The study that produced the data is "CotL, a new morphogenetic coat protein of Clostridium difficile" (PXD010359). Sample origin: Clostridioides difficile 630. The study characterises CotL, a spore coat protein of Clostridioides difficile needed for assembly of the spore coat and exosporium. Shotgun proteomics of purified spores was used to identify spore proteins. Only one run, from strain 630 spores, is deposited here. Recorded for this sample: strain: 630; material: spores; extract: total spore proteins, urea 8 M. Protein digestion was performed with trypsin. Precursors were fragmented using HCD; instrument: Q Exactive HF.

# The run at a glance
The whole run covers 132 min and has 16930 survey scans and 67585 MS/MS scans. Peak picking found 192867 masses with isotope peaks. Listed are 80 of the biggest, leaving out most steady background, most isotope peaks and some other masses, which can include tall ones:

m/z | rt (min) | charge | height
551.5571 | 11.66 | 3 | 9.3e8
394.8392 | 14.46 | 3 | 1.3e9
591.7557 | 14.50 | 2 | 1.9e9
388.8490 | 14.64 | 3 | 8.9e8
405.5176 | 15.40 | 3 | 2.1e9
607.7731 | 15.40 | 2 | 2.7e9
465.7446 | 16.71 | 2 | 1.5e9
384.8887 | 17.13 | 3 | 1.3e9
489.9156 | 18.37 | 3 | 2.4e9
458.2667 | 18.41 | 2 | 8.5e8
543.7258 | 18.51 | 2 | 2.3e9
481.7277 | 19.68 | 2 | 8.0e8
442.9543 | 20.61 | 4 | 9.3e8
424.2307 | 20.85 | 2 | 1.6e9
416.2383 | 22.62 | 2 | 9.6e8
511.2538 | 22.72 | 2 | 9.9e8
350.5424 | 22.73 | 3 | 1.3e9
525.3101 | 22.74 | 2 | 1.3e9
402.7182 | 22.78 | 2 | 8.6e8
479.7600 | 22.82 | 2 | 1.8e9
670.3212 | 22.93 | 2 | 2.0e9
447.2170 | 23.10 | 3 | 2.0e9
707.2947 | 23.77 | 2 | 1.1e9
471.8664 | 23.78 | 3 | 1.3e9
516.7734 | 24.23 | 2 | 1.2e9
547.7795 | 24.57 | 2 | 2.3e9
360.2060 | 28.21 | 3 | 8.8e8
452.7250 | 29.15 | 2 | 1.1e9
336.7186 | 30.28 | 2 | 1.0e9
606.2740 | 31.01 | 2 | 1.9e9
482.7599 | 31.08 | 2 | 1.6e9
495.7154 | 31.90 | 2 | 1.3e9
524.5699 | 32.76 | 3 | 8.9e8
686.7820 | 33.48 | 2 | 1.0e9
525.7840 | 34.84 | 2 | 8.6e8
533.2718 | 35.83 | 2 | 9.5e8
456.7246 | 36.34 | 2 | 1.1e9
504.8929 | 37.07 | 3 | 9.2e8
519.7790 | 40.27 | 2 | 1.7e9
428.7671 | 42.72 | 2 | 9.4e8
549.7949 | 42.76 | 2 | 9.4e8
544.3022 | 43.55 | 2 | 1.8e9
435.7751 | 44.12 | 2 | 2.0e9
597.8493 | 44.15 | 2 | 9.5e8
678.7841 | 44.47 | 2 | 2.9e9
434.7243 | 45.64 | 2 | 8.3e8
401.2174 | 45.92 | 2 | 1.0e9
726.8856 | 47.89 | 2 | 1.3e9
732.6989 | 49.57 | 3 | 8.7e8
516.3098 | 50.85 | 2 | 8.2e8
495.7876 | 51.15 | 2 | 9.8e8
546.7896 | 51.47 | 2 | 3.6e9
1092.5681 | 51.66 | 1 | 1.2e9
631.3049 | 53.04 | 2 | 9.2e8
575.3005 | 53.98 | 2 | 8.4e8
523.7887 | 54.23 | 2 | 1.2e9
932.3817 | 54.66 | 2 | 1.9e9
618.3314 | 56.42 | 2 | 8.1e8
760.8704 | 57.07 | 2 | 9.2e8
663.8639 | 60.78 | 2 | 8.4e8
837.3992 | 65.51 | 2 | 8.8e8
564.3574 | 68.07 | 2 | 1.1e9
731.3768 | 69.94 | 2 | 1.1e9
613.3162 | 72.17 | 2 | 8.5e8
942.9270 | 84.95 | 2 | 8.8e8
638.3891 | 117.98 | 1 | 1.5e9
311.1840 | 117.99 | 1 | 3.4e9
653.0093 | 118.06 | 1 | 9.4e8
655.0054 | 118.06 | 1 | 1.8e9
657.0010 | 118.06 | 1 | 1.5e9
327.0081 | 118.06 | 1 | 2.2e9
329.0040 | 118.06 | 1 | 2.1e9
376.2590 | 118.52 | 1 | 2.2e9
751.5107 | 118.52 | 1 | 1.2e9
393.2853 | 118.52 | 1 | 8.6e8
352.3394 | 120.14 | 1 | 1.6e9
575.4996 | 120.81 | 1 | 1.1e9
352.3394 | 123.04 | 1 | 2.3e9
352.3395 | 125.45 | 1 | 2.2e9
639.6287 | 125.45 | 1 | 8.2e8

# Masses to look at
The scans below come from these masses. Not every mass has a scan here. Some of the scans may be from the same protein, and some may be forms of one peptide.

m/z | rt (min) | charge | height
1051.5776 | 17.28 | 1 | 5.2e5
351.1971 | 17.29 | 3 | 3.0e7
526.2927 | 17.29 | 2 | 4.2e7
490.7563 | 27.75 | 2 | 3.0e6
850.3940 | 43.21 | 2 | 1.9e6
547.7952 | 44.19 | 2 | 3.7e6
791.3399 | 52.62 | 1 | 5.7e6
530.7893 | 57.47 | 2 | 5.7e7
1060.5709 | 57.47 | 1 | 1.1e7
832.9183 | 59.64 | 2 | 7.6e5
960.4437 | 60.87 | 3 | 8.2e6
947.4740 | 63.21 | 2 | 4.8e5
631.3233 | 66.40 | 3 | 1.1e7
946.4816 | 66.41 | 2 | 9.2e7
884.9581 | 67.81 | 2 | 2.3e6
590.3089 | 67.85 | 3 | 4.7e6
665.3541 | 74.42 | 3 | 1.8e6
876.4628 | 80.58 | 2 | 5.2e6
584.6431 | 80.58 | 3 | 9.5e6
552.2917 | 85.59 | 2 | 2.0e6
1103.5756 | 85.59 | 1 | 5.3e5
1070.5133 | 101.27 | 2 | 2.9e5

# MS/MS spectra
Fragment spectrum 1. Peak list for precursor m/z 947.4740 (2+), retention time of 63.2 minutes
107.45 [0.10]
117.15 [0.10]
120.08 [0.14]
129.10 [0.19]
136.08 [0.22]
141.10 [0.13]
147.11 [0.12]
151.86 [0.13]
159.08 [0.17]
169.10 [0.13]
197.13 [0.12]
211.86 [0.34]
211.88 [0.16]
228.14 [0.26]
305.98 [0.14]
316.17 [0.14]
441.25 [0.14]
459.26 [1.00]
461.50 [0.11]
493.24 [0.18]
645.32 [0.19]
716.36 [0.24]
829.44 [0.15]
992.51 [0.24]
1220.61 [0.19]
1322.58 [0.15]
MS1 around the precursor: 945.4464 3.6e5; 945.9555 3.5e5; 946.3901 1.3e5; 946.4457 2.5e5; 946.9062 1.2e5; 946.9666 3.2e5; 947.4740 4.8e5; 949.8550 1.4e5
Potential peptides:
* INNPAYN[+0.9840]IYIAGEPGTGK at M+1 [0.65]
* INN[+0.9840]PAYNIYIAGEPGTGK at M+1 [0.25]
Annotation for the leading candidate: y1 147.11 | y5 459.26 | y7 645.32 | y8 716.36 | y9 829.44 | y10 992.51 | y12 1220.61 | b2 228.14 | y1-H2O 129.10 | y5-H2O 441.25 | b5-NH3 493.24 | PA-CO internal 141.10 | GT internal 159.08 | PA internal 169.10 | imm Y 136.08

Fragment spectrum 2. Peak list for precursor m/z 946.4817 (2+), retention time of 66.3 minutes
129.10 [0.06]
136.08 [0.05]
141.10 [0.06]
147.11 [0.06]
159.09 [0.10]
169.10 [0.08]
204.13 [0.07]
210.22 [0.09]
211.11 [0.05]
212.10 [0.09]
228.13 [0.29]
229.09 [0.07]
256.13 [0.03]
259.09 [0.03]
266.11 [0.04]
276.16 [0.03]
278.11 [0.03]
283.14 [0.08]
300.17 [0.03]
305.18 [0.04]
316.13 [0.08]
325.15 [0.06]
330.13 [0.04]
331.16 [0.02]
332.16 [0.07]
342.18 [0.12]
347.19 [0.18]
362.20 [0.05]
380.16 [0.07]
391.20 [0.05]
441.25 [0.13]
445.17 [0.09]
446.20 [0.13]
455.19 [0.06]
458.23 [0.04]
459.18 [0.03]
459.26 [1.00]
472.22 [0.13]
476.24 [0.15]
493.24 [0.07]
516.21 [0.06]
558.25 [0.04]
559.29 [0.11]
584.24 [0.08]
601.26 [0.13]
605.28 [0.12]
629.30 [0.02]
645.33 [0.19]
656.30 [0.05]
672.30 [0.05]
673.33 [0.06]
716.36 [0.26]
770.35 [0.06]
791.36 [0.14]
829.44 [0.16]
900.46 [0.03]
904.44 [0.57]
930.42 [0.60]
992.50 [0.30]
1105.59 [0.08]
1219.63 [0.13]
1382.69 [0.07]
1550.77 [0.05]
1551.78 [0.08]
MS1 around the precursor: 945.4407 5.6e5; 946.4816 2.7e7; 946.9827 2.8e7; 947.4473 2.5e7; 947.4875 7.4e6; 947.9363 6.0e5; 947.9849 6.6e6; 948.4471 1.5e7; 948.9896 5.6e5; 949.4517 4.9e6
Potential peptides:
* INNPAYNIYIAGEPGTGK [0.99]
Annotation: y1 147.11 | y2 204.13 | y3 305.18 | y4 362.20 | y5 459.26 | y7 645.33 | y8 716.36 | y9 829.44 | y10 992.50 | y11 1105.59 | y12 1219.63 | y13 1382.69 | y15 1550.77 | b2 228.13 | b3 342.18 | b6 673.33 | b8 900.46 | y1-H2O 129.10 | y5-H2O 441.25 | b2-NH3 211.11 | b3-NH3 325.15 | b5-NH3 493.24 | b6-NH3 656.30 | b7-NH3 770.35 | PA-CO internal 141.10 | PA internal 169.10 | NP internal 212.10 | NN internal 229.09 | PGT internal 256.13 | YN internal 278.11 | NPA internal 283.14 | PAY internal 332.16 | YNI internal 391.20 | NPAY internal 446.20 | PAYNI internal 559.29 | imm Y 136.08 | y15 isotope 1551.78

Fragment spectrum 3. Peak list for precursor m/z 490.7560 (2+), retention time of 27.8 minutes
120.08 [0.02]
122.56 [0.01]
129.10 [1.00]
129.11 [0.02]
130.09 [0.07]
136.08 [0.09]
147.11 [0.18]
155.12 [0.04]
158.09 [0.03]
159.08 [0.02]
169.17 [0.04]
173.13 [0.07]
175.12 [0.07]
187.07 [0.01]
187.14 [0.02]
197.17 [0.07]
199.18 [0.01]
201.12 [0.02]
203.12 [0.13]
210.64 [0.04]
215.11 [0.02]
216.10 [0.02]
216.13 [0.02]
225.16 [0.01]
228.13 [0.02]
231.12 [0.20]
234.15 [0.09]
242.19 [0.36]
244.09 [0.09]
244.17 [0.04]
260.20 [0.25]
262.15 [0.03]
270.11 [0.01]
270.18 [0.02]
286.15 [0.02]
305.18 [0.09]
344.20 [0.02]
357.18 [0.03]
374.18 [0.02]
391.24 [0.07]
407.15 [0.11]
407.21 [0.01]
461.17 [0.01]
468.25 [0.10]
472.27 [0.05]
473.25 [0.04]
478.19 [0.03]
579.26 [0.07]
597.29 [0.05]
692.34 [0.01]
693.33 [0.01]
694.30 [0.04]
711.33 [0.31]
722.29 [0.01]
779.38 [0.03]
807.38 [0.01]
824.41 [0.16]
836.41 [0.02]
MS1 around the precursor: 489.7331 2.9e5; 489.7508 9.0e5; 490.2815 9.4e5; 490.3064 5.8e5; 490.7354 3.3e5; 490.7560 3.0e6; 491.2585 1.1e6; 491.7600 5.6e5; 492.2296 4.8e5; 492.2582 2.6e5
Potential peptides:
* [+57.0215]-VLNEYASK [0.90]
Annotation: y1 147.11 | y2 234.15 | y3 305.18 | y4 468.25 | y5 597.29 | y6 711.33 | y7 824.41 | b2 270.18 | y1-NH3 130.09 | y2-H2O 216.13 | y6-NH3 694.30 | y7-NH3 807.38 | a1 129.10 | a2 242.19 | AS internal 159.08 | NE-CO internal 216.10 | LN internal 228.13 | NE internal 244.09 | LNE internal 357.18 | NEY internal 407.15 | NEYA internal 478.19 | imm Y 136.08

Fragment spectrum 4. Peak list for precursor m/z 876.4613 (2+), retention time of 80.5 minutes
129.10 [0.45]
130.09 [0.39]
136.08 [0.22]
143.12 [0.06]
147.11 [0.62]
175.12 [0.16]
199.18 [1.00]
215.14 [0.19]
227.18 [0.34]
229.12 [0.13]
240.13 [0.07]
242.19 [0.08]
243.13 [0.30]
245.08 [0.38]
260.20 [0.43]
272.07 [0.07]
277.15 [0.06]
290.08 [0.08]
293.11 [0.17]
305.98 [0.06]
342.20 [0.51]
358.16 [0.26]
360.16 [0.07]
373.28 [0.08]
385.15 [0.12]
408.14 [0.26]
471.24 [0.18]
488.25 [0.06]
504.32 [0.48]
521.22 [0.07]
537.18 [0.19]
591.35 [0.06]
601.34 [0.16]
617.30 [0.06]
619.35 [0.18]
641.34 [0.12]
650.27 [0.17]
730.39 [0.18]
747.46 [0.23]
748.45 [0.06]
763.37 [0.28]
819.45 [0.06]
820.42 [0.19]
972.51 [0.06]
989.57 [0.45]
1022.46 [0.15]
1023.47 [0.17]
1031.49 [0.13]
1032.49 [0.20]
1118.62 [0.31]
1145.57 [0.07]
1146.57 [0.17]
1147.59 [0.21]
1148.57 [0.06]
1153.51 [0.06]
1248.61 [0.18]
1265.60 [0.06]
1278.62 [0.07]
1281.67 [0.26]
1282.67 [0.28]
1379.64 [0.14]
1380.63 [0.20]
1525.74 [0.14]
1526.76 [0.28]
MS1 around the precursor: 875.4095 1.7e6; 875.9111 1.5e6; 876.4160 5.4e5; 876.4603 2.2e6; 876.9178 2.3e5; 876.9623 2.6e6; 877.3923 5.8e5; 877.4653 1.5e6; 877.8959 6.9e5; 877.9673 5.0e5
Potential peptides:
* LLDEYEIEKDMLLK [0.99]
Annotation: y1 147.11 | y2 260.20 | y3 373.28 | y4 504.32 | y5 619.35 | y8 989.57 | y9 1118.62 | y10 1281.67 | y10²⁺ 641.34 | y12 1525.74 | y12²⁺ 763.37 | b2 227.18 | b3 342.20 | b4 471.24 | b10 1248.61 | b11 1379.64 | y1-H2O 129.10 | y1-NH3 130.09 | y2-H2O 242.19 | y5-H2O 601.34 | a2 199.18 | EI-CO internal 215.14 | LD internal 229.12 | EI internal 243.13 | DE internal 245.08 | EY internal 293.11 | LDE internal 358.16 | DML internal 360.16 | DEY internal 408.14 | KDML internal 488.25 | LDEY internal 521.22 | DEYE internal 537.18 | imm Y 136.08 | y10 isotope 1282.67 | b11 isotope 1380.63

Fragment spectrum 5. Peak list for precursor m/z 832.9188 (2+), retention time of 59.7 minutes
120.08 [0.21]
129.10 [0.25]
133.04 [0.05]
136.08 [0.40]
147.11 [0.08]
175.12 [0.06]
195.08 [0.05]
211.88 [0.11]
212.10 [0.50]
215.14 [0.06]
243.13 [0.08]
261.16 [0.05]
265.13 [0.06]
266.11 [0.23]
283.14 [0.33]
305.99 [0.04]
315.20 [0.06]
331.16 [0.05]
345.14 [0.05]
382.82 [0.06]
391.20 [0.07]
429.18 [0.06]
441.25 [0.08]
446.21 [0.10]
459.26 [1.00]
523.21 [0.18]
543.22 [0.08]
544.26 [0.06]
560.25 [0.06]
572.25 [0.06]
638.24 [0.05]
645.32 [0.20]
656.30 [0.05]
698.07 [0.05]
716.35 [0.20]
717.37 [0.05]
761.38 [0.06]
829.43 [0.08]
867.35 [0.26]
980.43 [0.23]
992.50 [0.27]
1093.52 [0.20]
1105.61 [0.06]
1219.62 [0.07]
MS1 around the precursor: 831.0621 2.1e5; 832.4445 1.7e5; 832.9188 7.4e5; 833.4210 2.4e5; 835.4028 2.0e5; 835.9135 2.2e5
Against scan 2, the neutral mass is about 227.13 Da lighter. Recurring here: that scan's y1, y5, y7, y8, y9, y10, y11 and y12. Moved by the same mass: scan 2's b6 to 446.21 (b4 here).
Potential peptides:
* NPAYNIYIAGEPGTGK [0.99]
Annotation: y1 147.11 | y5 459.26 | y7 645.32 | y8 716.35 | y9 829.43 | y10 992.50 | y11 1105.61 | y12 1219.62 | b2 212.10 | b3 283.14 | b4 446.21 | b5 560.25 | y1-H2O 129.10 | y5-H2O 441.25 | b2-NH3 195.08 | b3-H2O 265.13 | b3-NH3 266.11 | b4-NH3 429.18 | b5-NH3 543.22 | b6-NH3 656.30 | YNI internal 391.20 | imm Y 136.08

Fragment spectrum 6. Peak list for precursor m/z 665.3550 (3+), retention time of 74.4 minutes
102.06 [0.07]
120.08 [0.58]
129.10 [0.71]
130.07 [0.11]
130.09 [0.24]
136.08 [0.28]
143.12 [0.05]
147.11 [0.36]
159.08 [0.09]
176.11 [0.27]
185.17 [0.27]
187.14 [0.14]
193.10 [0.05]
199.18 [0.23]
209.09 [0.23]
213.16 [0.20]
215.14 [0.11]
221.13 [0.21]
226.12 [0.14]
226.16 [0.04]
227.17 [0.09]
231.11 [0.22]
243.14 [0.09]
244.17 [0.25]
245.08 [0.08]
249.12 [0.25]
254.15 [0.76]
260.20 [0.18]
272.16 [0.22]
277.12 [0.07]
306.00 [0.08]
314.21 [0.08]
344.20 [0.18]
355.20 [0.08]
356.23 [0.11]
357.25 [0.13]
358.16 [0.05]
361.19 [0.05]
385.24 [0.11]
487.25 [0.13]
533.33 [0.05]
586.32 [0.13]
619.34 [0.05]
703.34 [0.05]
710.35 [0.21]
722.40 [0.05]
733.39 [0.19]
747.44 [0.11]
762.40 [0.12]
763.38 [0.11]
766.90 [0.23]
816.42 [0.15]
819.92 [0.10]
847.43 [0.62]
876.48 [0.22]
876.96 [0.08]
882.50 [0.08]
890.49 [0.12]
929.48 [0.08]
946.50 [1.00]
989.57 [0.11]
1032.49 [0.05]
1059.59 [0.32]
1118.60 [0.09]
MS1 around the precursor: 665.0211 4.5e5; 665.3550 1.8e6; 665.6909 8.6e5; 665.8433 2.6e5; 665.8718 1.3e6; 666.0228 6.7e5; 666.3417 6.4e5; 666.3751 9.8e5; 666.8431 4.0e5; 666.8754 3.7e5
Compared with scan 4, this peptide measures about 242.14 Da heavier. Recurring here: that scan's y1, y2, y5, y8, y9 and y12²⁺.
Potential peptides:
* NKLLDEYEIEKDMLLK [0.99]
Annotation: y1 147.11 | y2 260.20 | y3²⁺ 187.14 | y5 619.34 | y6 747.44 | y7 876.48 | y8 989.57 | y9 1118.60 | y12²⁺ 763.38 | y13²⁺ 819.92 | b2 243.14 | b3 356.23 | y1-H2O 129.10 | y1-NH3 130.09 | b2-NH3 226.12 | b4-H2O²⁺ 226.16 | imm E 102.06 | imm Y 136.08

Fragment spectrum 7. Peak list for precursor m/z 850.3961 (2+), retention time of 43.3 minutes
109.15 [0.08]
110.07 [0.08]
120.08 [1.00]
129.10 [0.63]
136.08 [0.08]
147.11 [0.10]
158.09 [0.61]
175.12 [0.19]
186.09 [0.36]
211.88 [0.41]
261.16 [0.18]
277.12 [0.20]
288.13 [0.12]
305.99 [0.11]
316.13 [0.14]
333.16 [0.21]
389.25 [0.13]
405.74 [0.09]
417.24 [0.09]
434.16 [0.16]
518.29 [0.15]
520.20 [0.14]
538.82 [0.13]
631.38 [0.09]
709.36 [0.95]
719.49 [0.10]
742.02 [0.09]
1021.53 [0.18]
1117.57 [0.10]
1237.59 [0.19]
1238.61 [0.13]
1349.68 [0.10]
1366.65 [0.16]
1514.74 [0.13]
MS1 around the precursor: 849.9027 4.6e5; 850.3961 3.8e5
Potential peptides:
* NAFESENFEIEKNK at M+1 [0.90]
Annotation: y1 147.11 | y2 261.16 | y3 389.25 | y4 518.29 | y5 631.38 | y8 1021.53 | y10 1237.59 | y11 1366.65 | b2 186.09 | b3 333.16 | y1-H2O 129.10 | b3-NH3 316.13 | a2 158.09 | FE internal 277.12 | ENFE internal 520.20 | imm F 120.08

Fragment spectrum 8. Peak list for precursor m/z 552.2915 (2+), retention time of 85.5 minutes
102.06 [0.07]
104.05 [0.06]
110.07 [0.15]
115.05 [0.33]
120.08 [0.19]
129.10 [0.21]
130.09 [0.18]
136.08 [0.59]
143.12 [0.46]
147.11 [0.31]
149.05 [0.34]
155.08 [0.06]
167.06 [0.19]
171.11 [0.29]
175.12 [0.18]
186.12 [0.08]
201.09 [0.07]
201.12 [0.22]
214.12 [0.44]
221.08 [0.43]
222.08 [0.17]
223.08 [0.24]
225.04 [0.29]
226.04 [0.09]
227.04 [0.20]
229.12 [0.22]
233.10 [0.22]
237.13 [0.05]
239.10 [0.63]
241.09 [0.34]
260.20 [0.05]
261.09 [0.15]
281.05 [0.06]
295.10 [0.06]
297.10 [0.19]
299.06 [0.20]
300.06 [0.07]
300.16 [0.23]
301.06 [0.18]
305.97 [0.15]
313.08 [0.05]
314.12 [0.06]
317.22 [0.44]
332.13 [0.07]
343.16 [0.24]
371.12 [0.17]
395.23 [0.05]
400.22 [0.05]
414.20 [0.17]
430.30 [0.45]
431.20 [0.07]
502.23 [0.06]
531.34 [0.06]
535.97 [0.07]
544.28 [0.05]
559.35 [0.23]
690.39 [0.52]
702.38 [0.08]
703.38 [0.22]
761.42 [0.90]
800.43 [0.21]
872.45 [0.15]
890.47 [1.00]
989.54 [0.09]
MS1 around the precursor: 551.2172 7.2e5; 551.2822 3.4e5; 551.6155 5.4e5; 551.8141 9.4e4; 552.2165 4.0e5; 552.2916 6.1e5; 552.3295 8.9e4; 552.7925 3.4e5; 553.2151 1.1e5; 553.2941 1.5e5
Potential peptides:
* [+43.0058]-AVEAMELGLK [0.90]
Annotation: y1 147.11 | y2 260.20 | y3 317.22 | y4 430.30 | y5 559.35 | y6 690.39 | y7 761.42 | y8 890.47 | y9 989.54 | b1 115.05 | b2 214.12 | b3 343.16 | b4 414.20 | y1-H2O 129.10 | y1-NH3 130.09 | y8-H2O 872.45 | a2 186.12 | VEA internal 300.16 | EAM-H2O internal 314.12 | EAM internal 332.13 | VEAM internal 431.20 | imm E 102.06 | imm M 104.05

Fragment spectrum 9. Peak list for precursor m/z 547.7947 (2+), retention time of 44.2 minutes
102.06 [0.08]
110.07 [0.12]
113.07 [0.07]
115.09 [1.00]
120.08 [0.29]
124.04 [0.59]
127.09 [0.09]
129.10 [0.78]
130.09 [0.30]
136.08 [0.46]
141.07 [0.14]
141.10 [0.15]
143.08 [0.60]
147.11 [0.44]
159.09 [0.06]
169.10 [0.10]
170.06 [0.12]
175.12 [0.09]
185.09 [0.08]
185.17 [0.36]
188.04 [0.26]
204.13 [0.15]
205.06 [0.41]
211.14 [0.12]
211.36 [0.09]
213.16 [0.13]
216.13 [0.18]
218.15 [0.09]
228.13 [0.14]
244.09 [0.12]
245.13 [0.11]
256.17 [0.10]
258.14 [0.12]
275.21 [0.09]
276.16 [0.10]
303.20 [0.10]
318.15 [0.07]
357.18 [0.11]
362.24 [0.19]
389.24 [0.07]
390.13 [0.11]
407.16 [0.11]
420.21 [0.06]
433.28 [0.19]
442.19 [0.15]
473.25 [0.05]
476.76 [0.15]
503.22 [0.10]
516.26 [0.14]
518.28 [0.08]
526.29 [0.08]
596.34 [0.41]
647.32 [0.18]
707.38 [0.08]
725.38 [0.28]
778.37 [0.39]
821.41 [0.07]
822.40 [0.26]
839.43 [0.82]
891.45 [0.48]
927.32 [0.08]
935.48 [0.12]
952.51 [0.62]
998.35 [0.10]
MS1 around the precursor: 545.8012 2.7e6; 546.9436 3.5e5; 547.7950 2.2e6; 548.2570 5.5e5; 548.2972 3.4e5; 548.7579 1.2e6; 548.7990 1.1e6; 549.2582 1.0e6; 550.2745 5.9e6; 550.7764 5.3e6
Potential peptides:
* [+43.0058]-VLNEYASKK [0.90]
Annotation: y1 147.11 | y2 275.21 | y3 362.24 | y4 433.28 | y5 596.34 | y6 725.38 | y7 839.43 | y7²⁺ 420.21 | y8 952.51 | y8²⁺ 476.76 | b1 143.08 | b2 256.17 | y1-H2O 129.10 | y1-NH3 130.09 | y6-H2O 707.38 | y7-H2O 821.41 | y7-NH3 822.40 | y8-NH3 935.48 | a1 115.09 | SK internal 216.13 | LN internal 228.13 | NE internal 244.09 | LNE internal 357.18 | NEY internal 407.16 | imm E 102.06 | imm Y 136.08

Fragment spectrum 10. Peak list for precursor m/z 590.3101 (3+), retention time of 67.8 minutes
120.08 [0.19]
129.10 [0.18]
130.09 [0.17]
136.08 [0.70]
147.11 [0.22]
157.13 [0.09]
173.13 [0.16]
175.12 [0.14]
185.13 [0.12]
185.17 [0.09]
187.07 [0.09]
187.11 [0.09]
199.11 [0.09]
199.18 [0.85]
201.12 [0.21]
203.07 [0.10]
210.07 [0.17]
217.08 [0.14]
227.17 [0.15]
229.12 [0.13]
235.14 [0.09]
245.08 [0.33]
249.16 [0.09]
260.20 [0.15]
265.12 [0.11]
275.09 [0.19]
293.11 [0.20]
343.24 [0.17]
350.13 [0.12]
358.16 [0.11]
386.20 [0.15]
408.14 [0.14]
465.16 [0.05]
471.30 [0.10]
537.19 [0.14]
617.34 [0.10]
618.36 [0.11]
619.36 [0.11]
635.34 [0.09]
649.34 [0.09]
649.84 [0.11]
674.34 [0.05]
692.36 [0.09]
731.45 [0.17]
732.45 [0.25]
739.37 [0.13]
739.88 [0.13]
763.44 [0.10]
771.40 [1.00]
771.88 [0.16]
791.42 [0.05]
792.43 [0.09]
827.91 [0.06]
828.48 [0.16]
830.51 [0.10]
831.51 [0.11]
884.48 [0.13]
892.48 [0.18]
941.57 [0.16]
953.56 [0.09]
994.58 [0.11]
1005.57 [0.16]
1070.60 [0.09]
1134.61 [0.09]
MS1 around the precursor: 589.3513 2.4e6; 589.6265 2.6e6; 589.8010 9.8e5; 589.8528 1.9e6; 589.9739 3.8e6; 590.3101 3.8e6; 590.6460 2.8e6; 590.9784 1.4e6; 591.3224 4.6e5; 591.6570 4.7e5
Potential peptides:
* LLDEYEIEKDM[+15.9949]LLK at M+1 [0.99]
Annotation: y1 147.11 | y2 260.20 | y5 635.34 | y6 763.44 | y7 892.48 | y8 1005.57 | y9 1134.61 | y10²⁺ 649.34 | y13²⁺ 827.91 | b2 227.17 | y1-H2O 129.10 | y1-NH3 130.09 | y5-H2O 617.34 | y7-CH4SO 828.48 | y8-CH4SO 941.57 | y9-CH4SO 1070.60 | a2 199.18 | LDE internal 358.16 | DEY internal 408.14 | DEYE internal 537.19 | imm Y 136.08 | y10²⁺ isotope 649.84

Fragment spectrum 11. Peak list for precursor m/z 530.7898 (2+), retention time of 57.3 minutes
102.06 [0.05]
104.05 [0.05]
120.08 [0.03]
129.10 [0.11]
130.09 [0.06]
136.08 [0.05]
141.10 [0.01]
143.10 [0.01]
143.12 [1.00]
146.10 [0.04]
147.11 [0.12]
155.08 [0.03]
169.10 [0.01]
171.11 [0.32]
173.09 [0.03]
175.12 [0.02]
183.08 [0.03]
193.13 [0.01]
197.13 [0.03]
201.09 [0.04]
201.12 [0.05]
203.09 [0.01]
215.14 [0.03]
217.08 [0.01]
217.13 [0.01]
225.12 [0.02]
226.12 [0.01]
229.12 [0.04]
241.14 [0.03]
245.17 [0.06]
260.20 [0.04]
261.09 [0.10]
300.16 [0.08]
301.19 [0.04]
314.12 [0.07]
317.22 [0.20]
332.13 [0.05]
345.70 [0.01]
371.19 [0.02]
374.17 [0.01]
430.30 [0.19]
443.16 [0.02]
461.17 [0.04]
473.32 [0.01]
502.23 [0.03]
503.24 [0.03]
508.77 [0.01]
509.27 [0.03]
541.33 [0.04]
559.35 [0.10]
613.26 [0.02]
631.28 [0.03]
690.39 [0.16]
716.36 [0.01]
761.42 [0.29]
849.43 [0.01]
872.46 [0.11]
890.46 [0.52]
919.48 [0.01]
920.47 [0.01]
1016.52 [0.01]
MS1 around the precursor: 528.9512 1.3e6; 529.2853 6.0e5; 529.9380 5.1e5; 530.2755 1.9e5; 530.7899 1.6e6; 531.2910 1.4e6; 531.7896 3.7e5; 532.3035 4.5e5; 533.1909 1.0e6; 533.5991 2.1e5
Compared with scan 8, the neutral mass is about 43.00 Da lighter. Recurring here: scan 8's y1, y2, y3, y4, y5, y6, y7 and y8. Moved by the same mass: that scan's b2 to 171.11, b3 to 300.16, b4 to 371.19.
Potential peptides:
* AVEAMELGLK [0.99]
Annotation: y1 147.11 | y2 260.20 | y3 317.22 | y4 430.30 | y5 559.35 | y6 690.39 | y6²⁺ 345.70 | y7 761.42 | y8 890.46 | b2 171.11 | b3 300.16 | b4 371.19 | b5 502.23 | b6 631.28 | y1-H2O 129.10 | y1-NH3 130.09 | y5-H2O 541.33 | y8-H2O 872.46 | b6-H2O 613.26 | a2 143.12 | EA-CO internal 173.09 | EA-H2O internal 183.08 | EA internal 201.09 | VE-CO internal 201.12 | AM internal 203.09 | VE internal 229.12 | ME internal 261.09 | EAM-H2O internal 314.12 | EAM internal 332.13 | MEL internal 374.17 | EAME internal 461.17 | imm E 102.06 | imm M 104.05

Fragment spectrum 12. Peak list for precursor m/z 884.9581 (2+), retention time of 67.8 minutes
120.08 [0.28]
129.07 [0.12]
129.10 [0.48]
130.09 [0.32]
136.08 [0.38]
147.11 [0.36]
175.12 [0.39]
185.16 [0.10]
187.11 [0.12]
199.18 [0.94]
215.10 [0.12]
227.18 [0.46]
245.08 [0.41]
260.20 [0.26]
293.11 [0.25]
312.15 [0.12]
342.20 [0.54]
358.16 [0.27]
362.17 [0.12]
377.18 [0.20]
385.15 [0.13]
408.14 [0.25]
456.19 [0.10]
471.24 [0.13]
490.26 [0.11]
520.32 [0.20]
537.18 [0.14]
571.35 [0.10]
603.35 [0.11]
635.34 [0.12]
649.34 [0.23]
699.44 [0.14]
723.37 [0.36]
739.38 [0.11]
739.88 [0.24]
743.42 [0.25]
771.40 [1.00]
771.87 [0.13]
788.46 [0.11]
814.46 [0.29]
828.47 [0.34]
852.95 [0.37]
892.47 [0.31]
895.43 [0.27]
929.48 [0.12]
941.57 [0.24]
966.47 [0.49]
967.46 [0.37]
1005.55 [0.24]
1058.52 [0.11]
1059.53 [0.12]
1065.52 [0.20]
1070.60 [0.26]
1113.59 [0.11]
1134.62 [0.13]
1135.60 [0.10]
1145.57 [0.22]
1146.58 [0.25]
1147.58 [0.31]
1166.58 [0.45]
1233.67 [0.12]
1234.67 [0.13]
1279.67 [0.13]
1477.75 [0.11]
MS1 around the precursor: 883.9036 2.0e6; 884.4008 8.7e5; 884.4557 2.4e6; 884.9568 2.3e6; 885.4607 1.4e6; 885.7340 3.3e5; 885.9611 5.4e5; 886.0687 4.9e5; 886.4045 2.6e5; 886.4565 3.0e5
Potential peptides:
* LLDEYEIEKDM[+15.9949]LLK at M+1 [0.99]
Annotation: y1 147.11 | y2 260.20 | y4 520.32 | y5 635.34 | y7 892.47 | y8 1005.55 | y9 1134.62 | y10²⁺ 649.34 | b2 227.18 | b3 342.20 | b4 471.24 | y1-H2O 129.10 | y1-NH3 130.09 | y5-CH4SO 571.35 | y6-CH4SO 699.44 | y8-CH4SO 941.57 | y10-CH4SO 1233.67 | y10-H2O 1279.67 | y12-CH4SO 1477.75 | a2 199.18 | LDE internal 358.16 | DEY internal 408.14 | DEYE internal 537.18 | imm Y 136.08 | y10-CH4SO isotope 1234.67

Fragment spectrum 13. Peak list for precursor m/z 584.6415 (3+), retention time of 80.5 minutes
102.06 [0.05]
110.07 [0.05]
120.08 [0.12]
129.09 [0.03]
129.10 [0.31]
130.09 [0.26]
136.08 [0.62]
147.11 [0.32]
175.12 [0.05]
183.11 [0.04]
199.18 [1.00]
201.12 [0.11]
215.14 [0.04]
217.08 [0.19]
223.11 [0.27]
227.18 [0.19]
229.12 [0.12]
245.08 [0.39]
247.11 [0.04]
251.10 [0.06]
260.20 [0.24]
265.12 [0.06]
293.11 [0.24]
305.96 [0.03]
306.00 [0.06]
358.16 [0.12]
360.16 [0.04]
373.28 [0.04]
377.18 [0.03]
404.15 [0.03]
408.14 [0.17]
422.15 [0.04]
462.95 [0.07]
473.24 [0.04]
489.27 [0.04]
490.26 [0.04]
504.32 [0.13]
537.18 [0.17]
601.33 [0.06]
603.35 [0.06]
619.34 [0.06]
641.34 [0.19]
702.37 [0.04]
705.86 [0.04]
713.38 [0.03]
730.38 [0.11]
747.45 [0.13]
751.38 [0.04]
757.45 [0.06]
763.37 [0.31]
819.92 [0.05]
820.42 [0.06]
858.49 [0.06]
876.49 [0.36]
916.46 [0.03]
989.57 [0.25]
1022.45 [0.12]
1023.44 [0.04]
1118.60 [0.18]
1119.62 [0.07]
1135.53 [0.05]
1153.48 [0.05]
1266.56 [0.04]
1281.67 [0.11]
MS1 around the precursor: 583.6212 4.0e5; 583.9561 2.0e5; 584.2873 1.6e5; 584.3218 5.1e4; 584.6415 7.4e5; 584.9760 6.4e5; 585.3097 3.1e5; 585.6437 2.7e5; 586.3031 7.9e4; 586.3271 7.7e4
Same neutral mass as scan 4, at another charge and at about the same time. Recurring here: scan 4's y3, y4, y5, y8, y9, y10, y10²⁺ and y12²⁺.
Potential peptides:
* LLDEYEIEKDMLLK [0.99]
Annotation: y1 147.11 | y2 260.20 | y3 373.28 | y4 504.32 | y5 619.34 | y6 747.45 | y7 876.49 | y8 989.57 | y9 1118.60 | y10 1281.67 | y10²⁺ 641.34 | y11²⁺ 705.86 | y12²⁺ 763.37 | y13²⁺ 819.92 | b2 227.18 | y1-H2O 129.10 | y1-NH3 130.09 | y5-H2O 601.33 | y7-H2O 858.49 | a2 199.18 | LD-CO internal 201.12 | DE-CO internal 217.08 | LD internal 229.12 | DE internal 245.08 | EY-CO internal 265.12 | EY internal 293.11 | LDE internal 358.16 | DML internal 360.16 | DEY internal 408.14 | EYE internal 422.15 | DMLL internal 473.24 | DEYE internal 537.18 | imm E 102.06 | imm Y 136.08 | y13²⁺ isotope 820.42

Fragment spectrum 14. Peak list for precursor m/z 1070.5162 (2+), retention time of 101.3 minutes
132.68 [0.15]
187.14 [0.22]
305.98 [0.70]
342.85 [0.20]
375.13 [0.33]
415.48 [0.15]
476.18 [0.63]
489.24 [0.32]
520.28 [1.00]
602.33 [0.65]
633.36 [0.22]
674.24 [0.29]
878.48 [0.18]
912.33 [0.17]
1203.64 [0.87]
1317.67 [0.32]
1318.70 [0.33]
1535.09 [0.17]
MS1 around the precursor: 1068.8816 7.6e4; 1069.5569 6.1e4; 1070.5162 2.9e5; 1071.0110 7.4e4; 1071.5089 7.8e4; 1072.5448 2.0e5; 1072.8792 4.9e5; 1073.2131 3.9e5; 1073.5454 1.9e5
Potential peptides:
* YN[+0.9840]NTSEINPLDYILGQER [0.45]
* YNNTSEINPLDYILGQER at M+1 [0.30]
* YNN[+0.9840]TSEINPLDYILGQER [0.15]
Deamidation and a 13C precursor both add about 1 Da.
Annotation for the leading candidate: y4 489.24 | y5 602.33 | y7 878.48 | y10 1203.64 | y11 1317.67 | b3-H2O 375.13 | b4-H2O 476.18

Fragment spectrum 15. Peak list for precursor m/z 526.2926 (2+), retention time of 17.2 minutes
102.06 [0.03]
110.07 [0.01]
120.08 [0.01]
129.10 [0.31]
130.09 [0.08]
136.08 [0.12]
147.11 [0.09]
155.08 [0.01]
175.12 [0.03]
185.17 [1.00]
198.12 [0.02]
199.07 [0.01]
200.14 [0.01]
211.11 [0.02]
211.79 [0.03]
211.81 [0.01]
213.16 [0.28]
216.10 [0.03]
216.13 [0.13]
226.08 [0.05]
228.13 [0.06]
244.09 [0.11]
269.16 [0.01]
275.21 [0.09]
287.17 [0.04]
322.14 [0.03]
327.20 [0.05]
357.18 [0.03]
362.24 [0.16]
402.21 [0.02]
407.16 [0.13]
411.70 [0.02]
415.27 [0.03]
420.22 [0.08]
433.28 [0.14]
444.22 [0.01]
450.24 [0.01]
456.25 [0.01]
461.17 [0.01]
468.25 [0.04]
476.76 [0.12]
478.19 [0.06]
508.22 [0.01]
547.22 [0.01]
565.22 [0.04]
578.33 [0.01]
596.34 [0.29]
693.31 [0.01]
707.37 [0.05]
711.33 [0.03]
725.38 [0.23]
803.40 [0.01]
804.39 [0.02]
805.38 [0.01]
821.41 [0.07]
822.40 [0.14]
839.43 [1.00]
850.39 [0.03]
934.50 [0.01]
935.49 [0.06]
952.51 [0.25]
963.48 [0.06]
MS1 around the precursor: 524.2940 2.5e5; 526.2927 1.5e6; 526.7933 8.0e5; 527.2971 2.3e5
Compared with scan 9, this peptide measures about 43.00 Da lighter. Recurring here: scan 9's y3, y4, y5, y6, y7, y7²⁺, y8 and y8²⁺. Moved by the same mass: scan 9's b2 to 213.16.
Potential peptides:
* VLNEYASKK [0.99]
Annotation: y1 147.11 | y2 275.21 | y3 362.24 | y4 433.28 | y5 596.34 | y6 725.38 | y7 839.43 | y7²⁺ 420.22 | y8 952.51 | y8²⁺ 476.76 | b2 213.16 | b3 327.20 | b4 456.25 | y1-H2O 129.10 | y1-NH3 130.09 | y4-H2O 415.27 | y5-H2O 578.33 | y6-H2O 707.37 | y7-H2O 821.41 | y7-NH3 822.40 | y7-NH3²⁺ 411.70 | y8-H2O 934.50 | y8-NH3 935.49 | y8-NH3²⁺ 468.25 | a2 185.17 | SK-H2O internal 198.12 | LN-CO internal 200.14 | NE-CO internal 216.10 | SK internal 216.13 | NE-H2O internal 226.08 | LN internal 228.13 | NE internal 244.09 | ASK-H2O internal 269.16 | ASK internal 287.17 | YAS internal 322.14 | LNE internal 357.18 | NEY internal 407.16 | YASK internal 450.24 | NEYA internal 478.19 | imm E 102.06 | imm Y 136.08

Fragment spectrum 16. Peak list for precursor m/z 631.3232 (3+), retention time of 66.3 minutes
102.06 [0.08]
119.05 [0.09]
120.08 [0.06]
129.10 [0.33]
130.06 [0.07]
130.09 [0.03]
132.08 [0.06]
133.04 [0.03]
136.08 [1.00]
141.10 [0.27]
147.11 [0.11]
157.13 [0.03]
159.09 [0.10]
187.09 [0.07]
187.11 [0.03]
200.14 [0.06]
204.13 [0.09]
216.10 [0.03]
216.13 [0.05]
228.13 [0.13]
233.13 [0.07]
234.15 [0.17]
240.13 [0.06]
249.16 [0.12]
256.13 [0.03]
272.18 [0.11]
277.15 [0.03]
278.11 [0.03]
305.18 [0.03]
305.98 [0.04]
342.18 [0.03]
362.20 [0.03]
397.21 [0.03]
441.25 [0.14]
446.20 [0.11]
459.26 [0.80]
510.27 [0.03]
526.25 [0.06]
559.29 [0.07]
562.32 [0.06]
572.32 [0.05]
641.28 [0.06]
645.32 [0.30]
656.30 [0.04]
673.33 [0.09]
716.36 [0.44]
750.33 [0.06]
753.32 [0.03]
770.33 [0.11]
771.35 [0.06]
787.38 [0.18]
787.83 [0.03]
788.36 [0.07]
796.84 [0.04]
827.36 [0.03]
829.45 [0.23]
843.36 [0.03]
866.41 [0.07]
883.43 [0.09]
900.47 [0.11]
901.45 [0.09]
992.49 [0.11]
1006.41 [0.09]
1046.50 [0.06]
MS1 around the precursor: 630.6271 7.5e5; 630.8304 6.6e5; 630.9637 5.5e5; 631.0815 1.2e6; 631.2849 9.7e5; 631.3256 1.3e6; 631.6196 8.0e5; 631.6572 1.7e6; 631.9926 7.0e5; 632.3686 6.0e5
Same neutral mass as scan 2, in a different charge state and at about the same time. Shared peaks include scan 2's y1, y2, y3, y4, y5, y7, y8 and y9.
Potential peptides:
* INNPAYNIYIAGEPGTGK [0.99]
Annotation: y1 147.11 | y2 204.13 | y3 305.18 | y4 362.20 | y5 459.26 | y7 645.32 | y8 716.36 | y9 829.45 | b2 228.13 | b3 342.18 | b5 510.27 | b6 673.33 | b7 787.38 | b8 900.47 | y1-H2O 129.10 | y1-NH3 130.09 | y2-NH3 187.11 | y5-H2O 441.25 | b6-NH3 656.30 | b8-NH3 883.43 | b9-NH3 1046.50 | a2 200.14 | GTG internal 216.10 | IY-CO internal 249.16 | PGT internal 256.13 | IY internal 277.15 | YN internal 278.11 | NPAY internal 446.20 | PAYNI internal 559.29 | imm E 102.06 | imm Y 136.08

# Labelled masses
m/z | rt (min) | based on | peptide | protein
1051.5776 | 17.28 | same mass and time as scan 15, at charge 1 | VLNEYASKK | endopeptidase La (Q189A7)
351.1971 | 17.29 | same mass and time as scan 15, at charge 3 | VLNEYASKK | endopeptidase La (Q189A7)
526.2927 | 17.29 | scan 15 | VLNEYASKK | endopeptidase La (Q189A7)
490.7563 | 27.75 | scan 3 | [+57.0215]-VLNEYASK | endopeptidase La (Q189A7)
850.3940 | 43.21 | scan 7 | NAFESENFEIEKNK at M+1 | endopeptidase La (Q189A7)
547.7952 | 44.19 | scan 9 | [+43.0058]-VLNEYASKK | endopeptidase La (Q189A7)
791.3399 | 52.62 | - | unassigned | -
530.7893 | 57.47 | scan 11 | AVEAMELGLK | endopeptidase La (Q189A7)
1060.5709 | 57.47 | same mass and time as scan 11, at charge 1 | AVEAMELGLK | endopeptidase La (Q189A7)
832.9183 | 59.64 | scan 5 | NPAYNIYIAGEPGTGK | endopeptidase La (Q189A7)
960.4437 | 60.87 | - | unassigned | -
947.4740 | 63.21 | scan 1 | INNPAYN[+0.9840]IYIAGEPGTGK at M+1 (uncertain) | endopeptidase La (Q189A7)
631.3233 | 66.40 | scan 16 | INNPAYNIYIAGEPGTGK | endopeptidase La (Q189A7)
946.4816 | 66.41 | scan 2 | INNPAYNIYIAGEPGTGK | endopeptidase La (Q189A7)
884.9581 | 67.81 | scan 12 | LLDEYEIEKDM[+15.9949]LLK at M+1 | endopeptidase La (Q189A7)
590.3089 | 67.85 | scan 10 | LLDEYEIEKDM[+15.9949]LLK at M+1 | endopeptidase La (Q189A7)
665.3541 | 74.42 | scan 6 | NKLLDEYEIEKDMLLK | endopeptidase La (Q189A7)
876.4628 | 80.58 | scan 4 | LLDEYEIEKDMLLK | endopeptidase La (Q189A7)
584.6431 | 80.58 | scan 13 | LLDEYEIEKDMLLK | endopeptidase La (Q189A7)
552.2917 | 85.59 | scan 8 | [+43.0058]-AVEAMELGLK | endopeptidase La (Q189A7)
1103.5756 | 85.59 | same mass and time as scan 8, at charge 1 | [+43.0058]-AVEAMELGLK | endopeptidase La (Q189A7)
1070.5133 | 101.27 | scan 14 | YN[+0.9840]NTSEINPLDYILGQER (uncertain) | endopeptidase La (Q189A7)

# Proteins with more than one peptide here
- Scans 1, 2, 3, 4, 5, 6, 7, 8, 9, 10, 11, 12, 13, 14, 15 and 16: 9 peptides of endopeptidase La (CD630_05640, Q189A7). These scans cover residues 3-48, 55-63 and 111-138 of its 745 residues.